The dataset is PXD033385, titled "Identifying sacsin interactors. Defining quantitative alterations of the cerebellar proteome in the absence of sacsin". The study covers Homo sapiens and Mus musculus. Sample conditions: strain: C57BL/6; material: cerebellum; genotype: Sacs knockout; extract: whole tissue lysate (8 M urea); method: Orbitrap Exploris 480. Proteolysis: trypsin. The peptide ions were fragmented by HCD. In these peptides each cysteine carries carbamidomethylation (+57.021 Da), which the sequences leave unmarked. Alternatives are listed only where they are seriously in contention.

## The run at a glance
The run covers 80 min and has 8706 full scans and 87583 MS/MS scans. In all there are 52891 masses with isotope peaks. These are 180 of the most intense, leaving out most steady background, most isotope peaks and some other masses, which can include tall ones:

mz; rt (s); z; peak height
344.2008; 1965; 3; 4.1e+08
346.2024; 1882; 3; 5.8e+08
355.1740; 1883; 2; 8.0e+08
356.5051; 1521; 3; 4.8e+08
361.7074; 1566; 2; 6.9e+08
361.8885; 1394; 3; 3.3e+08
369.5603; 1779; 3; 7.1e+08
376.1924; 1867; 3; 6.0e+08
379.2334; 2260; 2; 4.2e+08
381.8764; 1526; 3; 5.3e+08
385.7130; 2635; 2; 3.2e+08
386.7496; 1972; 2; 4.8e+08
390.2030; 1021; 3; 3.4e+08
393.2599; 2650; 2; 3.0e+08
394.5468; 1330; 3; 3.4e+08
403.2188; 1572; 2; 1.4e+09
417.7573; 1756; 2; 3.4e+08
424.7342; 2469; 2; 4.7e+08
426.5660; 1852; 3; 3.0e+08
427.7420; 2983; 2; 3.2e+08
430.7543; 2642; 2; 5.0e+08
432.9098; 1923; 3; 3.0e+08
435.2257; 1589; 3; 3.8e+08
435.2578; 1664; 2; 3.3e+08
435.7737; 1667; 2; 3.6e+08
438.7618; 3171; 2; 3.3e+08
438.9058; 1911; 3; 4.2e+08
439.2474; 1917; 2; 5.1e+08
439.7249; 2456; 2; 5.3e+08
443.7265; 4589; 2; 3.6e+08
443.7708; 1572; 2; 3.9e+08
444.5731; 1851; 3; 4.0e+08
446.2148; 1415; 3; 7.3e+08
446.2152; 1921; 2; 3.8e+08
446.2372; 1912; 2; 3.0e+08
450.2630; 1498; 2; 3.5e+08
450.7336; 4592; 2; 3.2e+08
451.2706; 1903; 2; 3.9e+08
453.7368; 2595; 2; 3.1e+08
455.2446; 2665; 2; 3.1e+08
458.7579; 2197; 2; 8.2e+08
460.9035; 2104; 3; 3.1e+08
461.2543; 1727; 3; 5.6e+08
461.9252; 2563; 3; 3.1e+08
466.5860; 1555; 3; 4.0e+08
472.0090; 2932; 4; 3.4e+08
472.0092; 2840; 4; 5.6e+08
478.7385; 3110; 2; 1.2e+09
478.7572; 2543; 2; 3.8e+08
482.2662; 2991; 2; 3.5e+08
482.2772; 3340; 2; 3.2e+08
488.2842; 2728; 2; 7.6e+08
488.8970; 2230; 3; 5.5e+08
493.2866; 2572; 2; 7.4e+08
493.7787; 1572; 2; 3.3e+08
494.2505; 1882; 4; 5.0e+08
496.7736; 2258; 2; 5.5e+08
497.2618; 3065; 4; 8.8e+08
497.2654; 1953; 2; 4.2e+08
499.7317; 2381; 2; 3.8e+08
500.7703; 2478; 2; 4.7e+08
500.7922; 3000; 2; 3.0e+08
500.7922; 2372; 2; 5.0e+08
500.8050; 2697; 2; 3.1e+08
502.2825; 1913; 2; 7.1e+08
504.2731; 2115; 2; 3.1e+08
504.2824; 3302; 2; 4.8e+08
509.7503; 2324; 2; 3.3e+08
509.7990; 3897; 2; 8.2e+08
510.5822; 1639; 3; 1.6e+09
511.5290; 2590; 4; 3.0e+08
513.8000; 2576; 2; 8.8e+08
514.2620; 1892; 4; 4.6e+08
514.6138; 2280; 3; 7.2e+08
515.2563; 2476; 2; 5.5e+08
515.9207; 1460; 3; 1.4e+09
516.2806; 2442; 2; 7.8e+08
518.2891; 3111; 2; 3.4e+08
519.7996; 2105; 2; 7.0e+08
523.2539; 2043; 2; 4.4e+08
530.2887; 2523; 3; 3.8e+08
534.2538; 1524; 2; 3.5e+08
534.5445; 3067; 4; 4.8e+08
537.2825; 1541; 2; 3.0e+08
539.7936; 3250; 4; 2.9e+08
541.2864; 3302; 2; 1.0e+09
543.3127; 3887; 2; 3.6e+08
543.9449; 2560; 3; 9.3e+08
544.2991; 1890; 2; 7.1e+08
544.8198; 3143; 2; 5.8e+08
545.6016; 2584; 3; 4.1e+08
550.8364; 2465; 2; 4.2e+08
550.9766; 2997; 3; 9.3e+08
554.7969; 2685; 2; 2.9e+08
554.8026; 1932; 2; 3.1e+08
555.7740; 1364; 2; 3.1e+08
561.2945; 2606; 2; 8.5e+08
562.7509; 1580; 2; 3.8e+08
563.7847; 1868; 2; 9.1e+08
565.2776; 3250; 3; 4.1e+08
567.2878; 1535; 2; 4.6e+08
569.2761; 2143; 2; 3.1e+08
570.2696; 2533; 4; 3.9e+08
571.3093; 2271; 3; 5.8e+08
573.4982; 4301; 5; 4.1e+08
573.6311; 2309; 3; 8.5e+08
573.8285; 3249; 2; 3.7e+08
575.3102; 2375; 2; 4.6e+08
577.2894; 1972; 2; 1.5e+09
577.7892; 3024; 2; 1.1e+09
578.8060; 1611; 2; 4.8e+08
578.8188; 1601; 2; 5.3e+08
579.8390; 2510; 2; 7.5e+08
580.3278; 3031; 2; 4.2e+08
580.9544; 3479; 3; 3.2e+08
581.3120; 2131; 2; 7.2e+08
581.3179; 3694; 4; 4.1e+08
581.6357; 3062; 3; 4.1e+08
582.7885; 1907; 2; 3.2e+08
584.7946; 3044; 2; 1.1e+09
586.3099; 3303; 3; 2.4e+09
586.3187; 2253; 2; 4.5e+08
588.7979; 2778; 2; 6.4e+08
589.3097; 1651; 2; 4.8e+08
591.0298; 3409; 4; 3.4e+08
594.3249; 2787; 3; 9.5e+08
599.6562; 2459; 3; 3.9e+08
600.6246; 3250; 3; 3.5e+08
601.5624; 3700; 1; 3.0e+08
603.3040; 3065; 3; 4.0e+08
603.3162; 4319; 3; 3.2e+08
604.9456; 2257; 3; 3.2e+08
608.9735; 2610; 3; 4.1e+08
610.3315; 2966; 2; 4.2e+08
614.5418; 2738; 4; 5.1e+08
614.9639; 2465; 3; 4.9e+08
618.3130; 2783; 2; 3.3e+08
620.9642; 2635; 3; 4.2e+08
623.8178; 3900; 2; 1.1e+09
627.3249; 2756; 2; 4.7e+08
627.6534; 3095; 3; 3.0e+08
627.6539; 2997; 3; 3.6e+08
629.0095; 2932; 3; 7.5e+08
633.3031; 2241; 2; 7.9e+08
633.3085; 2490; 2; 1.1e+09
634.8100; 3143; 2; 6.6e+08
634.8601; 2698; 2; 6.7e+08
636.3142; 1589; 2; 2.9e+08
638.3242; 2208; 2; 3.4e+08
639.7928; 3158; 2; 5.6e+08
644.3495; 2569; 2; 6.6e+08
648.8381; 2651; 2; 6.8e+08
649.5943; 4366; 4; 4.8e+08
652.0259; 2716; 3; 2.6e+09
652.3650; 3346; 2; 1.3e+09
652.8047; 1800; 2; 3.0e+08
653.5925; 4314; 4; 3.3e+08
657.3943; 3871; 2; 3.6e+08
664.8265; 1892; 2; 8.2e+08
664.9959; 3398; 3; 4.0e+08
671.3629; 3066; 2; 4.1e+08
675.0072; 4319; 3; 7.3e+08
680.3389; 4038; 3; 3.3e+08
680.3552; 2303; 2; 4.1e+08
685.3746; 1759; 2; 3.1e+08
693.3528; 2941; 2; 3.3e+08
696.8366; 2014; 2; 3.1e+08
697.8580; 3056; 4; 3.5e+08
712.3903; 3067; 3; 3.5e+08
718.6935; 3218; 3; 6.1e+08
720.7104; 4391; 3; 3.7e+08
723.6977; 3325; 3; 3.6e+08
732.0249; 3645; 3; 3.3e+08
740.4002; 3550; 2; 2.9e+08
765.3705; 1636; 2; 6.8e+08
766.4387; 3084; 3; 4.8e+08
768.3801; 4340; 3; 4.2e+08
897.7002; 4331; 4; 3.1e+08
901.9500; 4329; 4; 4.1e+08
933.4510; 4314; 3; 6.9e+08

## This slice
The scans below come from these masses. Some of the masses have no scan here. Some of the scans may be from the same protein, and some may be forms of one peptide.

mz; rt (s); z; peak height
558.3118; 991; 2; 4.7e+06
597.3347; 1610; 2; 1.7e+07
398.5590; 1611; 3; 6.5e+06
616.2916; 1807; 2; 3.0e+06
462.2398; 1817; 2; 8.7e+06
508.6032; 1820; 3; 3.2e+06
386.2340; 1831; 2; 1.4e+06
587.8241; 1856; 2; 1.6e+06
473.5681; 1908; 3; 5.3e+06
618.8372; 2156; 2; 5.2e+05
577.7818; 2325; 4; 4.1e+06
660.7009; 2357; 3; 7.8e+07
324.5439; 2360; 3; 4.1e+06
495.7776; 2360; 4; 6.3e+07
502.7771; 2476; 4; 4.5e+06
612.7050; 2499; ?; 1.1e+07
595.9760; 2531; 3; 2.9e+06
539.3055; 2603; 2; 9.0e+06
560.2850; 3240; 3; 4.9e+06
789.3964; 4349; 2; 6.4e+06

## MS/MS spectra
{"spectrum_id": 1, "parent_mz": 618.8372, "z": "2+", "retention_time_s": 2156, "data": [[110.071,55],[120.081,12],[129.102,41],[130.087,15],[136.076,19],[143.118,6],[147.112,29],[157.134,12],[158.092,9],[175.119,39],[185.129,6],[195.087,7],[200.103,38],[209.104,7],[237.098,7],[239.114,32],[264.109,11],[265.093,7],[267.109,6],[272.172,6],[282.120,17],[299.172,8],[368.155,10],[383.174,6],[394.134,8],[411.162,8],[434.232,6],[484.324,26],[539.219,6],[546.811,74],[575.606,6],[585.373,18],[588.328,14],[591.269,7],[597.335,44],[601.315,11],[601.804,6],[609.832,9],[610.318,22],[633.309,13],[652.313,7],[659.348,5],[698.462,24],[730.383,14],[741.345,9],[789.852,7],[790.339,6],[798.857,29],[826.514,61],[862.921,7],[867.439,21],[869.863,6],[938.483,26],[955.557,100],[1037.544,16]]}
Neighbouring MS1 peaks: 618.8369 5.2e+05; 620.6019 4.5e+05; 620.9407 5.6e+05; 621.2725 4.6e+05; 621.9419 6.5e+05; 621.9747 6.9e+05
Potential peptides:
  [Carbamyl]-THEQLTPLVR | 85%
Source protein: Apolipoprotein A-II (Apoa2, P09813)
Matched peaks:
| m/z | ion |
|---|---|
| 175.119 | y1+ |
| 484.324 | y4+ |
| 585.373 | y5+ |
| 698.462 | y6+ |
| 826.514 | y7+ |
| 955.557 | y8+ |
| 546.811 | y9++ |
| 282.120 | b2+ |
| 411.162 | b3+ |
| 539.219 | b4+ |
| 158.092 | y1-NH3+ |
| 264.109 | b2-H2O+ |
| 609.832 | precursor-H2O++ |
| 239.114 | internal HE-CO |
| 267.109 | internal HE |
| 110.071 | H immonium |

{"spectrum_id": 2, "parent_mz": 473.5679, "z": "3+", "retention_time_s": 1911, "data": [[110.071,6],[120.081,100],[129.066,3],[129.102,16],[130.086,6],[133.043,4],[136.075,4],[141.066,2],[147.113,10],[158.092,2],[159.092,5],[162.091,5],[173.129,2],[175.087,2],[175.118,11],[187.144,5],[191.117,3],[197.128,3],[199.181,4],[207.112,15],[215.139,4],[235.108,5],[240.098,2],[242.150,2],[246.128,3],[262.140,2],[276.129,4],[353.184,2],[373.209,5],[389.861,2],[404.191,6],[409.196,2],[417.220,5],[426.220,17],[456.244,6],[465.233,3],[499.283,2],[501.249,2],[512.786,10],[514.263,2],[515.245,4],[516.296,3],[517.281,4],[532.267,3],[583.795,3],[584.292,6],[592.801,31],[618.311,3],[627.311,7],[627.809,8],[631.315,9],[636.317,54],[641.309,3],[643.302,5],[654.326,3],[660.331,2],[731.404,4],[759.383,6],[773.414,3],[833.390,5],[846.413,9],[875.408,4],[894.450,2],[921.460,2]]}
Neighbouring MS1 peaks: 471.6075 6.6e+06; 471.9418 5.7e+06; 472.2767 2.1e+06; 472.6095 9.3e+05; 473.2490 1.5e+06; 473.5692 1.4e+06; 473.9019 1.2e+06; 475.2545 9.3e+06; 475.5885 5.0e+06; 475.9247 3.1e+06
Potential peptides:
  FSCLTRLDHNR | 99%
Source protein: Malate dehydrogenase, cytoplasmic (Mdh1, P14152)
Matched peaks:
| m/z | ion |
|---|---|
| 175.118 | y1+ |
| 426.220 | y3+ |
| 654.326 | y5+ |
| 456.244 | y7++ |
| 512.786 | y8++ |
| 592.801 | y9++ |
| 636.317 | y10++ |
| 235.108 | b2+ |
| 158.092 | y1-NH3+ |
| 409.196 | y3-NH3+ |
| 894.450 | y7-NH3+ |
| 583.795 | y9-H2O++ |
| 584.292 | y9-NH3++ |
| 627.311 | y10-H2O++ |
| 627.809 | y10-NH3++ |
| 207.112 | a2+ |
| 187.144 | internal LT-CO |
| 197.128 | internal LT-H2O |
| 215.139 | internal LT |
| 110.071 | H immonium |
| 120.081 | F immonium |
| 133.043 | C(cam) immonium |

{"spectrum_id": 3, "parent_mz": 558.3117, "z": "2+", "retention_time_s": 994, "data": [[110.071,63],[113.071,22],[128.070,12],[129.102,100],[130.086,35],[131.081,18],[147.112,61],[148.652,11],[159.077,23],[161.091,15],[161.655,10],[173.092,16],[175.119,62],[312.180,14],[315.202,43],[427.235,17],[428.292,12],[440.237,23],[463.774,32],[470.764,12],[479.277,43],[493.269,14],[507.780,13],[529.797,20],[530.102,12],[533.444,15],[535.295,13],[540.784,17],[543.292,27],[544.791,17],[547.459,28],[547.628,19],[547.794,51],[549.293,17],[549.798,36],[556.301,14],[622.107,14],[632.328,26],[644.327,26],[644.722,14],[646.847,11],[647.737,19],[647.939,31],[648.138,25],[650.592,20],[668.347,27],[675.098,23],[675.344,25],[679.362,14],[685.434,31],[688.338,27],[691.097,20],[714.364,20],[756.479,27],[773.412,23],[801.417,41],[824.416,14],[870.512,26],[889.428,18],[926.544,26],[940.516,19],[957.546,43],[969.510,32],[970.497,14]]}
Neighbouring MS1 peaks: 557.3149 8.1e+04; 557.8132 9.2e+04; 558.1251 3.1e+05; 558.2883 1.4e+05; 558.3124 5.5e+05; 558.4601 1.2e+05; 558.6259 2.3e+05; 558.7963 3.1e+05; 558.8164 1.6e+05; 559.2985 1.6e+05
Potential peptides:
  GTSNATRIPAK | 99%
Source protein: Microtubule-associated protein tau (Mapt, P10637)
Matched peaks:
| m/z | ion |
|---|---|
| 147.112 | y1+ |
| 315.202 | y3+ |
| 428.292 | y4+ |
| 685.434 | y6+ |
| 756.479 | y7+ |
| 870.512 | y8+ |
| 957.546 | y9+ |
| 479.277 | y9++ |
| 529.797 | y10++ |
| 159.077 | b2+ |
| 688.338 | b7+ |
| 801.417 | b8+ |
| 969.510 | b10+ |
| 129.102 | y1-H2O+ |
| 130.086 | y1-NH3+ |
| 940.516 | y9-NH3+ |
| 470.764 | y9-NH3++ |
| 131.081 | a2+ |
| 549.798 | precursor-NH3++ |

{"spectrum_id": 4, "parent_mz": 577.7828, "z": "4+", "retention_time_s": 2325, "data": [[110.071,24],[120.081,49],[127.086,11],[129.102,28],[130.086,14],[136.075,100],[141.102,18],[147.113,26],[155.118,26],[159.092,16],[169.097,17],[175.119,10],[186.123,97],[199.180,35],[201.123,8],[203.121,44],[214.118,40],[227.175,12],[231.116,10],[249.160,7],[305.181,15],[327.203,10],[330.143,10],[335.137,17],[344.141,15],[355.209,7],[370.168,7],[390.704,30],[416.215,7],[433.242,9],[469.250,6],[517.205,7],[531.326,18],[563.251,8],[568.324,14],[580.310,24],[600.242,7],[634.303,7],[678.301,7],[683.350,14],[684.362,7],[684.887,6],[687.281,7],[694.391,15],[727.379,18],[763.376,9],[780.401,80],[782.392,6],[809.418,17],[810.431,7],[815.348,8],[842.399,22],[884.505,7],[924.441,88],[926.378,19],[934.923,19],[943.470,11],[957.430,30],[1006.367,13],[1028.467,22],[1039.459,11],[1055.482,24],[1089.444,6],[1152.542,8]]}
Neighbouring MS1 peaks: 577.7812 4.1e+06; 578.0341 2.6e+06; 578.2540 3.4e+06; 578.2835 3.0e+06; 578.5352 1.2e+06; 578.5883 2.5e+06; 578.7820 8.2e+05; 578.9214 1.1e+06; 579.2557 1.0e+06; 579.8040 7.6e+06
Potential peptides:
  NVIIWGNHS[Formyl]STQYPDVNHAK | 35%
  NVIIWGNHSS[Formyl]TQYPDVNHAK | 35%
  NVIIWGNHSST[Formyl]QYPDVNHAK | 15%
Source protein: Malate dehydrogenase, cytoplasmic (Mdh1, P14152)
Matched peaks for the leading candidate:
| m/z | ion |
|---|---|
| 147.113 | y1+ |
| 355.209 | y3+ |
| 469.250 | y4+ |
| 568.324 | y5+ |
| 683.350 | y6+ |
| 780.401 | y7+ |
| 390.704 | y7++ |
| 943.470 | y8+ |
| 934.923 | y16++ |
| 214.118 | b2+ |
| 327.203 | b3+ |
| 129.102 | y1-H2O+ |
| 130.086 | y1-NH3+ |
| 201.123 | y2-NH3+ |
| 763.376 | y7-NH3+ |
| 186.123 | a2+ |
| 199.180 | internal II-CO |
| 227.175 | internal II |
| 110.071 | H immonium |
| 136.075 | Y immonium |
| 159.092 | W immonium |

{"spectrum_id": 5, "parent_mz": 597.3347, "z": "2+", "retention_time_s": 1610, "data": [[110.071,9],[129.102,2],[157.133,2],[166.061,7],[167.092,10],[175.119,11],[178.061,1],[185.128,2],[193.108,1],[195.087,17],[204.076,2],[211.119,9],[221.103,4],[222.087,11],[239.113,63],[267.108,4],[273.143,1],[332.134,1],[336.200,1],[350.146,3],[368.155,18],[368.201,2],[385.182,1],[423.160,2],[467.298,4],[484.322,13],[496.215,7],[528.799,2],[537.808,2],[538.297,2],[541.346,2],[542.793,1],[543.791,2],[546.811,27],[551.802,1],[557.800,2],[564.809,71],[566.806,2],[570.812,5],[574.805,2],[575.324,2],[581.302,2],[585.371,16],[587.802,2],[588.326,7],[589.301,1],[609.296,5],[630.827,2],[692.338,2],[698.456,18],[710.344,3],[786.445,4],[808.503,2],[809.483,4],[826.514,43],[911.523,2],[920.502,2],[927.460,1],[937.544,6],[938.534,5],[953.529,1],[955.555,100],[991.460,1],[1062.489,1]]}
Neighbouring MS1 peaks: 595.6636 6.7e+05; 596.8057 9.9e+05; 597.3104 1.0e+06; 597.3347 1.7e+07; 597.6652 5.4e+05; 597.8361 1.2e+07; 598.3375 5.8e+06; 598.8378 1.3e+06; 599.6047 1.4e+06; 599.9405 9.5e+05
Against scan 1, the neutral mass is about 43.01 Da lighter. Recurring here: scan 1's y1+, y4+, y5+, y6+, y7+, y8+ and y9++. Shifted by that mass: scan 1's b2+ to 239.113, b3+ to 368.155, b4+ to 496.215.
Potential peptides:
  THEQLTPLVR | 99%
Source protein: Apolipoprotein A-II (Apoa2, P09813)
Matched peaks:
| m/z | ion |
|---|---|
| 175.119 | y1+ |
| 484.322 | y4+ |
| 585.371 | y5+ |
| 698.456 | y6+ |
| 826.514 | y7+ |
| 955.555 | y8+ |
| 546.811 | y9++ |
| 239.113 | b2+ |
| 368.155 | b3+ |
| 496.215 | b4+ |
| 609.296 | b5+ |
| 710.344 | b6+ |
| 467.298 | y4-NH3+ |
| 808.503 | y7-H2O+ |
| 809.483 | y7-NH3+ |
| 937.544 | y8-H2O+ |
| 938.534 | y8-NH3+ |
| 537.808 | y9-H2O++ |
| 538.297 | y9-NH3++ |
| 221.103 | b2-H2O+ |
| 350.146 | b3-H2O+ |
| 692.338 | b6-H2O+ |
| 211.119 | a2+ |
| 581.302 | a5+ |
| 588.326 | precursor-H2O++ |
| 267.108 | internal HE |
| 110.071 | H immonium |

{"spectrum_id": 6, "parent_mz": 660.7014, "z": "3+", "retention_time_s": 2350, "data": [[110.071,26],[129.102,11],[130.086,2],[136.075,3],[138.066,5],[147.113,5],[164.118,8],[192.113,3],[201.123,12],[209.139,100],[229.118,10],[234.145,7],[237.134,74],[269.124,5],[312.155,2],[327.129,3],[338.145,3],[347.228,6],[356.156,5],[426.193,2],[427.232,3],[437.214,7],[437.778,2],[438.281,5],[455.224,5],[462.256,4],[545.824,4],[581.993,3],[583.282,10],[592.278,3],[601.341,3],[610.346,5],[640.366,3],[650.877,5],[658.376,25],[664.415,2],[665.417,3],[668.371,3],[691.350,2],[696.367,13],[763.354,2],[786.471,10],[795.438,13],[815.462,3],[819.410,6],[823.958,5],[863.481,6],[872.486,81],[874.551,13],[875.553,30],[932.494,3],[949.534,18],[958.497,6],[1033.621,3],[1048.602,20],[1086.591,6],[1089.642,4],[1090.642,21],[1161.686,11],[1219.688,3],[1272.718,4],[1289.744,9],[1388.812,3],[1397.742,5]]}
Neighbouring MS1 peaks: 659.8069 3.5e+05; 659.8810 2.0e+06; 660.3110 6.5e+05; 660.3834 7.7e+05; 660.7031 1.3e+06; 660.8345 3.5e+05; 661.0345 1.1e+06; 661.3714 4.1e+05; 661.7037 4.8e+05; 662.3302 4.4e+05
Potential peptides:
  HVPGGGSVQIVYKPVDLSK | 99%
Source protein: Microtubule-associated protein tau (Mapt, P10637)
Matched peaks:
| m/z | ion |
|---|---|
| 147.113 | y1+ |
| 234.145 | y2+ |
| 347.228 | y3+ |
| 462.256 | y4+ |
| 658.376 | y6+ |
| 786.471 | y7+ |
| 949.534 | y8+ |
| 1048.602 | y9+ |
| 1161.686 | y10+ |
| 1289.744 | y11+ |
| 1388.812 | y12+ |
| 823.958 | y16++ |
| 872.486 | y17++ |
| 581.993 | y17+++ |
| 237.134 | b2+ |
| 592.278 | b7+ |
| 691.350 | b8+ |
| 819.410 | b9+ |
| 932.494 | b10+ |
| 129.102 | y1-H2O+ |
| 130.086 | y1-NH3+ |
| 640.366 | y6-H2O+ |
| 1272.718 | y11-NH3+ |
| 863.481 | y17-H2O++ |
| 209.139 | a2+ |
| 201.123 | internal LS |
| 229.118 | internal DL |
| 269.124 | internal PGGG |
| 312.155 | internal PVD |
| 356.156 | internal PGGGS |
| 455.224 | internal PGGGSV |
| 110.071 | H immonium |
| 136.075 | Y immonium |

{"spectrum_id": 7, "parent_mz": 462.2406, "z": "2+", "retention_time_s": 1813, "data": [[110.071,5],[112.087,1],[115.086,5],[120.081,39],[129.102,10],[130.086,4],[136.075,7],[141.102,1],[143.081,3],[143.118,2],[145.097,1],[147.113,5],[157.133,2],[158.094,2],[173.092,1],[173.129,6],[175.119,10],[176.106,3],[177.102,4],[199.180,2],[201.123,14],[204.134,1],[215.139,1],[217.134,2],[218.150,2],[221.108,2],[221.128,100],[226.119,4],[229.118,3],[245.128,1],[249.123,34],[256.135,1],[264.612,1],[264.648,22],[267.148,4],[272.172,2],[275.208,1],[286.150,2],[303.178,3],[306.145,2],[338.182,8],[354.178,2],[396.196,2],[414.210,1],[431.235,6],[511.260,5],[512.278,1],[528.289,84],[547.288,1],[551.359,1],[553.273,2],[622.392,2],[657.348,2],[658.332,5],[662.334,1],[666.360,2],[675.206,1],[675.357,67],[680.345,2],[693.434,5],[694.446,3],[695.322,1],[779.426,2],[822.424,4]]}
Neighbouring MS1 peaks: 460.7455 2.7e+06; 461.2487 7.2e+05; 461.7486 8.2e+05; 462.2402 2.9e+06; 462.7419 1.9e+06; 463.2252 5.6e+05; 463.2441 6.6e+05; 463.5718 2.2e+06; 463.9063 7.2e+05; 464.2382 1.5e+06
Potential peptides:
  TFFPQQR | 99%
Source protein: Rho guanine nucleotide exchange factor 33 (Arhgef33, Q8BW86)
Matched peaks:
| m/z | ion |
|---|---|
| 175.119 | y1+ |
| 303.178 | y2+ |
| 431.235 | y3+ |
| 528.289 | y4+ |
| 264.648 | y4++ |
| 675.357 | y5+ |
| 338.182 | y5++ |
| 822.424 | y6+ |
| 249.123 | b2+ |
| 158.094 | y1-NH3+ |
| 286.150 | y2-NH3+ |
| 414.210 | y3-NH3+ |
| 511.260 | y4-NH3+ |
| 256.135 | y4-NH3++ |
| 658.332 | y5-NH3+ |
| 221.128 | a2+ |
| 217.134 | internal FP-CO |
| 226.119 | internal PQ |
| 245.128 | internal FP |
| 354.178 | internal PQQ |
| 112.087 | R-NH3 immonium |
| 120.081 | F immonium |

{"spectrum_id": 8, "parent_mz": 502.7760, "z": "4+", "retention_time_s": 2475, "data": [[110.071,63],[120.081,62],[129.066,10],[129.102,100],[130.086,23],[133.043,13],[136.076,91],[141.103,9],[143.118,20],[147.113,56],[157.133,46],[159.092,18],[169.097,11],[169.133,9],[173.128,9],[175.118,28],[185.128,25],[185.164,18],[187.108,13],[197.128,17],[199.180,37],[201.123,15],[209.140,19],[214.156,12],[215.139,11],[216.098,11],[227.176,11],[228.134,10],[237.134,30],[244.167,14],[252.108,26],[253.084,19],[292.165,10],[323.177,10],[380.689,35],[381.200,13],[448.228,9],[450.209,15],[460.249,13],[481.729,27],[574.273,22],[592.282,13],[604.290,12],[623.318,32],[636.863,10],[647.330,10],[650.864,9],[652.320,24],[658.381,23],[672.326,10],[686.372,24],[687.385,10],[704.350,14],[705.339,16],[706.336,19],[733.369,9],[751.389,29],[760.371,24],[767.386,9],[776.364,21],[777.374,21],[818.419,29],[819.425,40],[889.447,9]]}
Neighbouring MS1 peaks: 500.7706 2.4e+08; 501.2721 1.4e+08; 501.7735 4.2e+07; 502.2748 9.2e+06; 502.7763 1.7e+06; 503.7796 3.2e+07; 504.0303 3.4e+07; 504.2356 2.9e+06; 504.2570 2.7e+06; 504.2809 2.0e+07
Potential peptides:
  HVPGGGSVQIVYKPVDLS[Formyl]K | 35%
Source protein: Microtubule-associated protein tau (Mapt, P10637), if the peptide is right
Matched peaks:
| m/z | ion |
|---|---|
| 147.113 | y1+ |
| 686.372 | y6+ |
| 237.134 | b2+ |
| 448.228 | b5+ |
| 592.282 | b7+ |
| 129.102 | y1-H2O+ |
| 130.086 | y1-NH3+ |
| 650.864 | y11-NH3++ |
| 574.273 | b7-H2O+ |
| 209.140 | a2+ |
| 110.071 | H immonium |
| 136.076 | Y immonium |

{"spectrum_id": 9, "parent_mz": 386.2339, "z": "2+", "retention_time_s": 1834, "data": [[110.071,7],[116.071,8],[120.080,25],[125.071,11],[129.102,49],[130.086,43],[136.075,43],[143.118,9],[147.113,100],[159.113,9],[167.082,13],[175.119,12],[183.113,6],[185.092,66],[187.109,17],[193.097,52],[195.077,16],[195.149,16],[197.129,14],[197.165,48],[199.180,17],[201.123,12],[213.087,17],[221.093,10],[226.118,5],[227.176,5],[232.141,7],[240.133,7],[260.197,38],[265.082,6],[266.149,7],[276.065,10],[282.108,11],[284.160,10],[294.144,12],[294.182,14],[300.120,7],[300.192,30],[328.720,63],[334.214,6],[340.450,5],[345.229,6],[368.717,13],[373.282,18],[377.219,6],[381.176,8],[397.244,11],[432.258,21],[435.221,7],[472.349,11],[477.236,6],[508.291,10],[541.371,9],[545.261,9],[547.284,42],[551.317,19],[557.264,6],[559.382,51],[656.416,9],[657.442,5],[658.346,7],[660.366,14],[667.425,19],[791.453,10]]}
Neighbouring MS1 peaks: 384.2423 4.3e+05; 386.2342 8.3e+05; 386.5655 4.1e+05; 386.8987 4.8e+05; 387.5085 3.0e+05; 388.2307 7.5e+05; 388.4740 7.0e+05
Potential peptides:
  DPSVLIK | 99%
Source protein: Cell division cycle and apoptosis regulator protein 1 (Ccar1, Q8CH18)
Matched peaks:
| m/z | ion |
|---|---|
| 147.113 | y1+ |
| 260.197 | y2+ |
| 373.282 | y3+ |
| 472.349 | y4+ |
| 559.382 | y5+ |
| 328.720 | y6++ |
| 213.087 | b2+ |
| 300.120 | b3+ |
| 129.102 | y1-H2O+ |
| 130.086 | y1-NH3+ |
| 541.371 | y5-H2O+ |
| 195.077 | b2-H2O+ |
| 282.108 | b3-H2O+ |
| 381.176 | b4-H2O+ |
| 185.092 | a2+ |
| 266.149 | internal PSV-H2O |
| 284.160 | internal PSV |
| 300.192 | internal SVL |
| 397.244 | internal PSVL |

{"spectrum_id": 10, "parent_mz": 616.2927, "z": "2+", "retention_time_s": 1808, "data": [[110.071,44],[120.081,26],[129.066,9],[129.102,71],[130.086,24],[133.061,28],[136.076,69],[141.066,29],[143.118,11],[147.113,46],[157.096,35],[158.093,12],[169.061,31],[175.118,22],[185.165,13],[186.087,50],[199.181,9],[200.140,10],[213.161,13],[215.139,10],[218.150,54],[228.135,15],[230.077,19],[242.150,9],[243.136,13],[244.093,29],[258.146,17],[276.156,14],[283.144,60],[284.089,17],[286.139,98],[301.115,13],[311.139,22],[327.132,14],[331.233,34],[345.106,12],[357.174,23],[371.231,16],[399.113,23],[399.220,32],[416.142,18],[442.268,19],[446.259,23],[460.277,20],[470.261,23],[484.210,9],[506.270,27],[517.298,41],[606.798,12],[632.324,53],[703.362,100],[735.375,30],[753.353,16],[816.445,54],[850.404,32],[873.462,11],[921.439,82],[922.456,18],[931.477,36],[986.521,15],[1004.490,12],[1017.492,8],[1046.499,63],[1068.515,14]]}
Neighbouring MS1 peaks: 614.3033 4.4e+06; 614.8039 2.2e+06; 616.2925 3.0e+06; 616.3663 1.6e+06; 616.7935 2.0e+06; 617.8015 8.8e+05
Potential peptides:
  ANDDLADAGLEK | 99%
Source protein: Ras-related GTP-binding protein C (Rragc, Q99K70) (or a close relative)
Matched peaks:
| m/z | ion |
|---|---|
| 147.113 | y1+ |
| 276.156 | y2+ |
| 446.259 | y4+ |
| 517.298 | y5+ |
| 632.324 | y6+ |
| 703.362 | y7+ |
| 816.445 | y8+ |
| 931.477 | y9+ |
| 1046.499 | y10+ |
| 186.087 | b2+ |
| 301.115 | b3+ |
| 416.142 | b4+ |
| 129.102 | y1-H2O+ |
| 130.086 | y1-NH3+ |
| 258.146 | y2-H2O+ |
| 371.231 | y3-H2O+ |
| 169.061 | b2-NH3+ |
| 284.089 | b3-NH3+ |
| 399.113 | b4-NH3+ |
| 158.093 | a2+ |
| 242.150 | internal AGL |
| 244.093 | internal DAG |
| 345.106 | internal NDD |
| 357.174 | internal DAGL |

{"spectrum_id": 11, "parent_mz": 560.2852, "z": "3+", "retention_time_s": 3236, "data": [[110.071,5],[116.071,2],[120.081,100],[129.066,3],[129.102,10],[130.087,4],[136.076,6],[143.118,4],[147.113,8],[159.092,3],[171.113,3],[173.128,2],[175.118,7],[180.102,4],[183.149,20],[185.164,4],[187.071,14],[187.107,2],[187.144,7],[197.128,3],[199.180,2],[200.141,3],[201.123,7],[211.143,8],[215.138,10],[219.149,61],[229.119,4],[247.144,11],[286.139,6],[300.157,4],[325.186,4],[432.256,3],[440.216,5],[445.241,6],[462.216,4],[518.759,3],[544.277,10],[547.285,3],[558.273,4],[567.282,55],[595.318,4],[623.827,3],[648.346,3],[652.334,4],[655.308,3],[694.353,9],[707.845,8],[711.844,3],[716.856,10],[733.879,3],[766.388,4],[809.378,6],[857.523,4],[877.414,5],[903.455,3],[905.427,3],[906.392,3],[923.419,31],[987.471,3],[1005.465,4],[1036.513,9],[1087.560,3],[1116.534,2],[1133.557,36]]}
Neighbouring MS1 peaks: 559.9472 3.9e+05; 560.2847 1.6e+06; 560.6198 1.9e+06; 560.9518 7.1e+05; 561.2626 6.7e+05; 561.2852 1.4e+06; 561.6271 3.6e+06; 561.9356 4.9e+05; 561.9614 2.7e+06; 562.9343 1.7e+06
Potential peptides:
  FVEGLPINDFS[Formyl]REK | 90%
Source protein: Malate dehydrogenase, cytoplasmic (Mdh1, P14152)
Matched peaks:
| m/z | ion |
|---|---|
| 147.113 | y1+ |
| 432.256 | y3+ |
| 547.285 | y4+ |
| 694.353 | y5+ |
| 809.378 | y6+ |
| 923.419 | y7+ |
| 462.216 | y7++ |
| 1036.513 | y8+ |
| 518.759 | y8++ |
| 1133.557 | y9+ |
| 567.282 | y9++ |
| 623.827 | y10++ |
| 652.334 | y11++ |
| 716.856 | y12++ |
| 766.388 | y13++ |
| 247.144 | b2+ |
| 129.102 | y1-H2O+ |
| 130.087 | y1-NH3+ |
| 906.392 | y7-NH3+ |
| 1116.534 | y9-NH3+ |
| 558.273 | y9-H2O++ |
| 707.845 | y12-H2O++ |
| 219.149 | a2+ |
| 143.118 | internal GL-CO |
| 171.113 | internal GL |
| 183.149 | internal LP-CO |
| 187.071 | internal EG |
| 201.123 | internal VE-CO |
| 211.143 | internal LP |
| 229.119 | internal VE |
| 286.139 | internal VEG |
| 300.157 | internal EGL |
| 325.186 | internal PIN |
| 440.216 | internal PIND |
| 120.081 | F immonium |

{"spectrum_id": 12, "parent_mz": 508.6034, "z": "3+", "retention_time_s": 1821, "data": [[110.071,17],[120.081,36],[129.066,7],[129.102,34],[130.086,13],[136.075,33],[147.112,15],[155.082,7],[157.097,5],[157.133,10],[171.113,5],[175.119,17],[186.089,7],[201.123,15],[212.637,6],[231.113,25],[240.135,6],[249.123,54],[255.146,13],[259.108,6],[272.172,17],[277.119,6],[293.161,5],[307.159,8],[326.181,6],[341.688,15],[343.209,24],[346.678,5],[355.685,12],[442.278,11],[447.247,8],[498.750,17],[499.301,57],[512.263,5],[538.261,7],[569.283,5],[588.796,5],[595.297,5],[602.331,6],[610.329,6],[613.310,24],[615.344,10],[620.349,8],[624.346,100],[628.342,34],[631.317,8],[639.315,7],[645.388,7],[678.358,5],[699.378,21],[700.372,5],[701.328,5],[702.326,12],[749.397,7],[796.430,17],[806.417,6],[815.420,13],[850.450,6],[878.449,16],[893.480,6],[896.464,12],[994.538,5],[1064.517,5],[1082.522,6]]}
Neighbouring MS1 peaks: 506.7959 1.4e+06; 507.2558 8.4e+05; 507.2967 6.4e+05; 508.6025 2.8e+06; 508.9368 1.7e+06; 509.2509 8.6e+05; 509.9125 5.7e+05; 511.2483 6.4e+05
Potential peptides:
  EFPRTPPAEGVAPR | 99%
Source protein: Rho guanine nucleotide exchange factor 33 (Arhgef33, Q8BW86)
Matched peaks:
| m/z | ion |
|---|---|
| 175.119 | y1+ |
| 272.172 | y2+ |
| 343.209 | y3+ |
| 442.278 | y4+ |
| 499.301 | y5+ |
| 628.342 | y6+ |
| 699.378 | y7+ |
| 796.430 | y8+ |
| 893.480 | y9+ |
| 447.247 | y9++ |
| 994.538 | y10+ |
| 624.346 | y12++ |
| 277.119 | b2+ |
| 631.317 | b5+ |
| 896.464 | b8+ |
| 1082.522 | b10+ |
| 255.146 | y2-NH3+ |
| 326.181 | y3-NH3+ |
| 610.329 | y6-H2O+ |
| 615.344 | y12-H2O++ |
| 259.108 | b2-H2O+ |
| 512.263 | b4-H2O+ |
| 613.310 | b5-H2O+ |
| 307.159 | b5-H2O++ |
| 355.685 | b6-H2O++ |
| 878.449 | b8-H2O+ |
| 1064.517 | b10-H2O+ |
| 249.123 | a2+ |
| 129.102 | internal GV-CO |
| 157.097 | internal GV |
| 171.113 | internal VA |
| 620.349 | internal PRTPPA |
| 120.081 | F immonium |

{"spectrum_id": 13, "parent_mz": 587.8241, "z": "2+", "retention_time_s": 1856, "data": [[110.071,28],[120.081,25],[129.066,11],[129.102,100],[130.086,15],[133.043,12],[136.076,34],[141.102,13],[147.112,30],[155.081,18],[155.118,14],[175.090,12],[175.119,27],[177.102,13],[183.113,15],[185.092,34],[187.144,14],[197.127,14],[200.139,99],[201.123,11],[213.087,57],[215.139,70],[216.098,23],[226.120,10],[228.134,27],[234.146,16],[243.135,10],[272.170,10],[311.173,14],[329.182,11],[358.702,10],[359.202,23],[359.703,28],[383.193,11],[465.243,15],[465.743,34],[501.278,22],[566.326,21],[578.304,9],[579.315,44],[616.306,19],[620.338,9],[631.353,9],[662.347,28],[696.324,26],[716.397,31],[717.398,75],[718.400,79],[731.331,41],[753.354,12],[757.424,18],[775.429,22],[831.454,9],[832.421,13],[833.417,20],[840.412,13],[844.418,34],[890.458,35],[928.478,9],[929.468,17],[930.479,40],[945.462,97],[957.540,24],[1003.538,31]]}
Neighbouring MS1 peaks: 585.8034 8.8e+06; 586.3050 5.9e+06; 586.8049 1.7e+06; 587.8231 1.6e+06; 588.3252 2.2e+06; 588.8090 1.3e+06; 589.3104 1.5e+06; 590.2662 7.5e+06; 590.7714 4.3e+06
Potential peptides:
  [Carbamyl]-KLDLSNVQSK | 40%
Source protein: Microtubule-associated protein tau (Mapt, P10637), if the peptide is right
Matched peaks:
| m/z | ion |
|---|---|
| 147.112 | y1+ |
| 234.146 | y2+ |
| 662.347 | y6+ |
| 775.429 | y7+ |
| 890.458 | y8+ |
| 1003.538 | y9+ |
| 129.102 | y1-H2O+ |
| 130.086 | y1-NH3+ |
| 757.424 | y7-H2O+ |
| 383.193 | b3-NH3+ |
| 579.315 | precursor-NH3++ |

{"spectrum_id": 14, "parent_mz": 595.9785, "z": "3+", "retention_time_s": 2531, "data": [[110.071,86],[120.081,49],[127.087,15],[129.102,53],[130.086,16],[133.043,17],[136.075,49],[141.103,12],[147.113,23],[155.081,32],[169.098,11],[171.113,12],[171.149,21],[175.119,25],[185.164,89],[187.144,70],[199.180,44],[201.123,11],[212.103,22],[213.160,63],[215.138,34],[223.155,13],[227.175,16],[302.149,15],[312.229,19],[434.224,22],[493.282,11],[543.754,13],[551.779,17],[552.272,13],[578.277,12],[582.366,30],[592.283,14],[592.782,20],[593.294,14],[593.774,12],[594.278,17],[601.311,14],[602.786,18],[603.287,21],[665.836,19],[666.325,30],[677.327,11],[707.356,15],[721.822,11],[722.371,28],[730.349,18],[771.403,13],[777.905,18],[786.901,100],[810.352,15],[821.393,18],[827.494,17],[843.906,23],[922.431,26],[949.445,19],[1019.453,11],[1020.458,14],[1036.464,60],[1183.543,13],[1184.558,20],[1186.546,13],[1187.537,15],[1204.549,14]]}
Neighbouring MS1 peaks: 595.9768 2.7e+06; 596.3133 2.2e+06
Potential peptides:
  VIVVGNPANTNCLTAS[Formyl]K | 55%
  VIVVGNPANTNCLT[Formyl]ASK | 30%
Source protein: Malate dehydrogenase, cytoplasmic (Mdh1, P14152)
Matched peaks for the leading candidate:
| m/z | ion |
|---|---|
| 147.113 | y1+ |
| 434.224 | y4+ |
| 821.393 | y7+ |
| 922.431 | y8+ |
| 1036.464 | y9+ |
| 1204.549 | y11+ |
| 602.786 | y11++ |
| 213.160 | b2+ |
| 312.229 | b3+ |
| 582.366 | b6+ |
| 129.102 | y1-H2O+ |
| 130.086 | y1-NH3+ |
| 1019.453 | y9-NH3+ |
| 1186.546 | y11-H2O+ |
| 1187.537 | y11-NH3+ |
| 593.774 | y11-H2O++ |
| 594.278 | y11-NH3++ |
| 185.164 | a2+ |
| 133.043 | C(cam) immonium |
| 603.287 | y11++ isotope |

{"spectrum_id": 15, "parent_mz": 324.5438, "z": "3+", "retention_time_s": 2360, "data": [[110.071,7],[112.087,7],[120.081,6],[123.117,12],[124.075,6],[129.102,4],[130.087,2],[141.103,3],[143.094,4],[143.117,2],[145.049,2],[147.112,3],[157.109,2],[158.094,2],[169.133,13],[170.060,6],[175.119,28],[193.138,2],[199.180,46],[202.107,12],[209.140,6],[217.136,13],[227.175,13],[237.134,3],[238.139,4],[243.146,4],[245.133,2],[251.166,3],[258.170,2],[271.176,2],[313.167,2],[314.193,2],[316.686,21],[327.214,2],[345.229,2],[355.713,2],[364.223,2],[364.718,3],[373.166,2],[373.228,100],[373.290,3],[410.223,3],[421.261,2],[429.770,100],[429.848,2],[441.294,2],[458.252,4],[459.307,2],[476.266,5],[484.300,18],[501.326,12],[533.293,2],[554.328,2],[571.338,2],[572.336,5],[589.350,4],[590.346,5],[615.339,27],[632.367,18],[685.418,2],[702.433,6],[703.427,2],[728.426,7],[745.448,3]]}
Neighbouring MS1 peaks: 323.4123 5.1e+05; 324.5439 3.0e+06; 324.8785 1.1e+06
Potential peptides:
  ILLMGLRR | 99%
Source protein: Ras-related GTP-binding protein C (Rragc, Q99K70) (or a close relative)
Matched peaks:
| m/z | ion |
|---|---|
| 175.119 | y1+ |
| 501.326 | y4+ |
| 251.166 | y4++ |
| 632.367 | y5+ |
| 316.686 | y5++ |
| 745.448 | y6+ |
| 373.228 | y6++ |
| 429.770 | y7++ |
| 227.175 | b2+ |
| 157.109 | y1-H2O+ |
| 158.094 | y1-NH3+ |
| 314.193 | y2-NH3+ |
| 484.300 | y4-NH3+ |
| 615.339 | y5-NH3+ |
| 728.426 | y6-NH3+ |
| 364.718 | y6-NH3++ |
| 421.261 | y7-NH3++ |
| 199.180 | a2+ |
| 217.136 | internal LM-CO |
| 245.133 | internal LM |
| 327.214 | internal GLR |
| 458.252 | internal MGLR |
| 112.087 | R-NH3 immonium |

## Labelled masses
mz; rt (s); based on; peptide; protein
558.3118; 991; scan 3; GTSNATRIPAK; Mapt
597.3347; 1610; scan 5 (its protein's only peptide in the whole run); THEQLTPLVR; Apoa2 (rests on one peptide)
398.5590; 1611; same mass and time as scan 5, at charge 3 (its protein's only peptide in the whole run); THEQLTPLVR; Apoa2 (rests on one peptide)
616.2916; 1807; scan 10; ANDDLADAGLEK; Rragc (or a close relative)
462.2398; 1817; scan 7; TFFPQQR; Arhgef33
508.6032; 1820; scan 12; EFPRTPPAEGVAPR; Arhgef33
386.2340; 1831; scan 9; DPSVLIK; Ccar1
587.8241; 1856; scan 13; [Carbamyl]-KLDLSNVQSK (only a guess); Mapt, if the peptide is right
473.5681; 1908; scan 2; FSCLTRLDHNR; Mdh1
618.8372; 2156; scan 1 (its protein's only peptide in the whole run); [Carbamyl]-THEQLTPLVR; Apoa2 (rests on one peptide)
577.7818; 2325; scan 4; NVIIWGNHS[Formyl]STQYPDVNHAK (site uncertain); Mdh1
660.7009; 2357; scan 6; HVPGGGSVQIVYKPVDLSK; Mapt
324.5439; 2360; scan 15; ILLMGLRR; Rragc (or a close relative)
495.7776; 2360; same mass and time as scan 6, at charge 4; HVPGGGSVQIVYKPVDLSK; Mapt
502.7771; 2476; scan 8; HVPGGGSVQIVYKPVDLS[Formyl]K (only a guess); Mapt, if the peptide is right
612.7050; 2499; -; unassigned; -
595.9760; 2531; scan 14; VIVVGNPANTNCLTAS[Formyl]K (site uncertain); Mdh1
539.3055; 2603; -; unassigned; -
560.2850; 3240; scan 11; FVEGLPINDFS[Formyl]REK; Mdh1
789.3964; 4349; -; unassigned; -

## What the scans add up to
- Scans 2, 4, 11 and 14: 4 peptides of Malate dehydrogenase, cytoplasmic (Mdh1, P14152). These scans cover residues 126-142, 152-162, 180-199 and 299-312 of its 334 residues.
- Scans 3 and 6: 2 peptides of Microtubule-associated protein tau (Mapt, P10637). These scans cover residues 456-466 and 591-609 of its 733 residues. Scans 8 and 13 may belong here too.
- Scans 7 and 12: 2 peptides of Rho guanine nucleotide exchange factor 33 (Arhgef33, Q8BW86). These scans cover residues 720-733 and 771-777 of its 850 residues.
- Scans 10 and 15: 2 peptides of Ras-related GTP-binding protein C (Rragc, Q99K70). These scans cover residues 63-70 and 198-209 of its 398 residues. Each could also come from a close relative.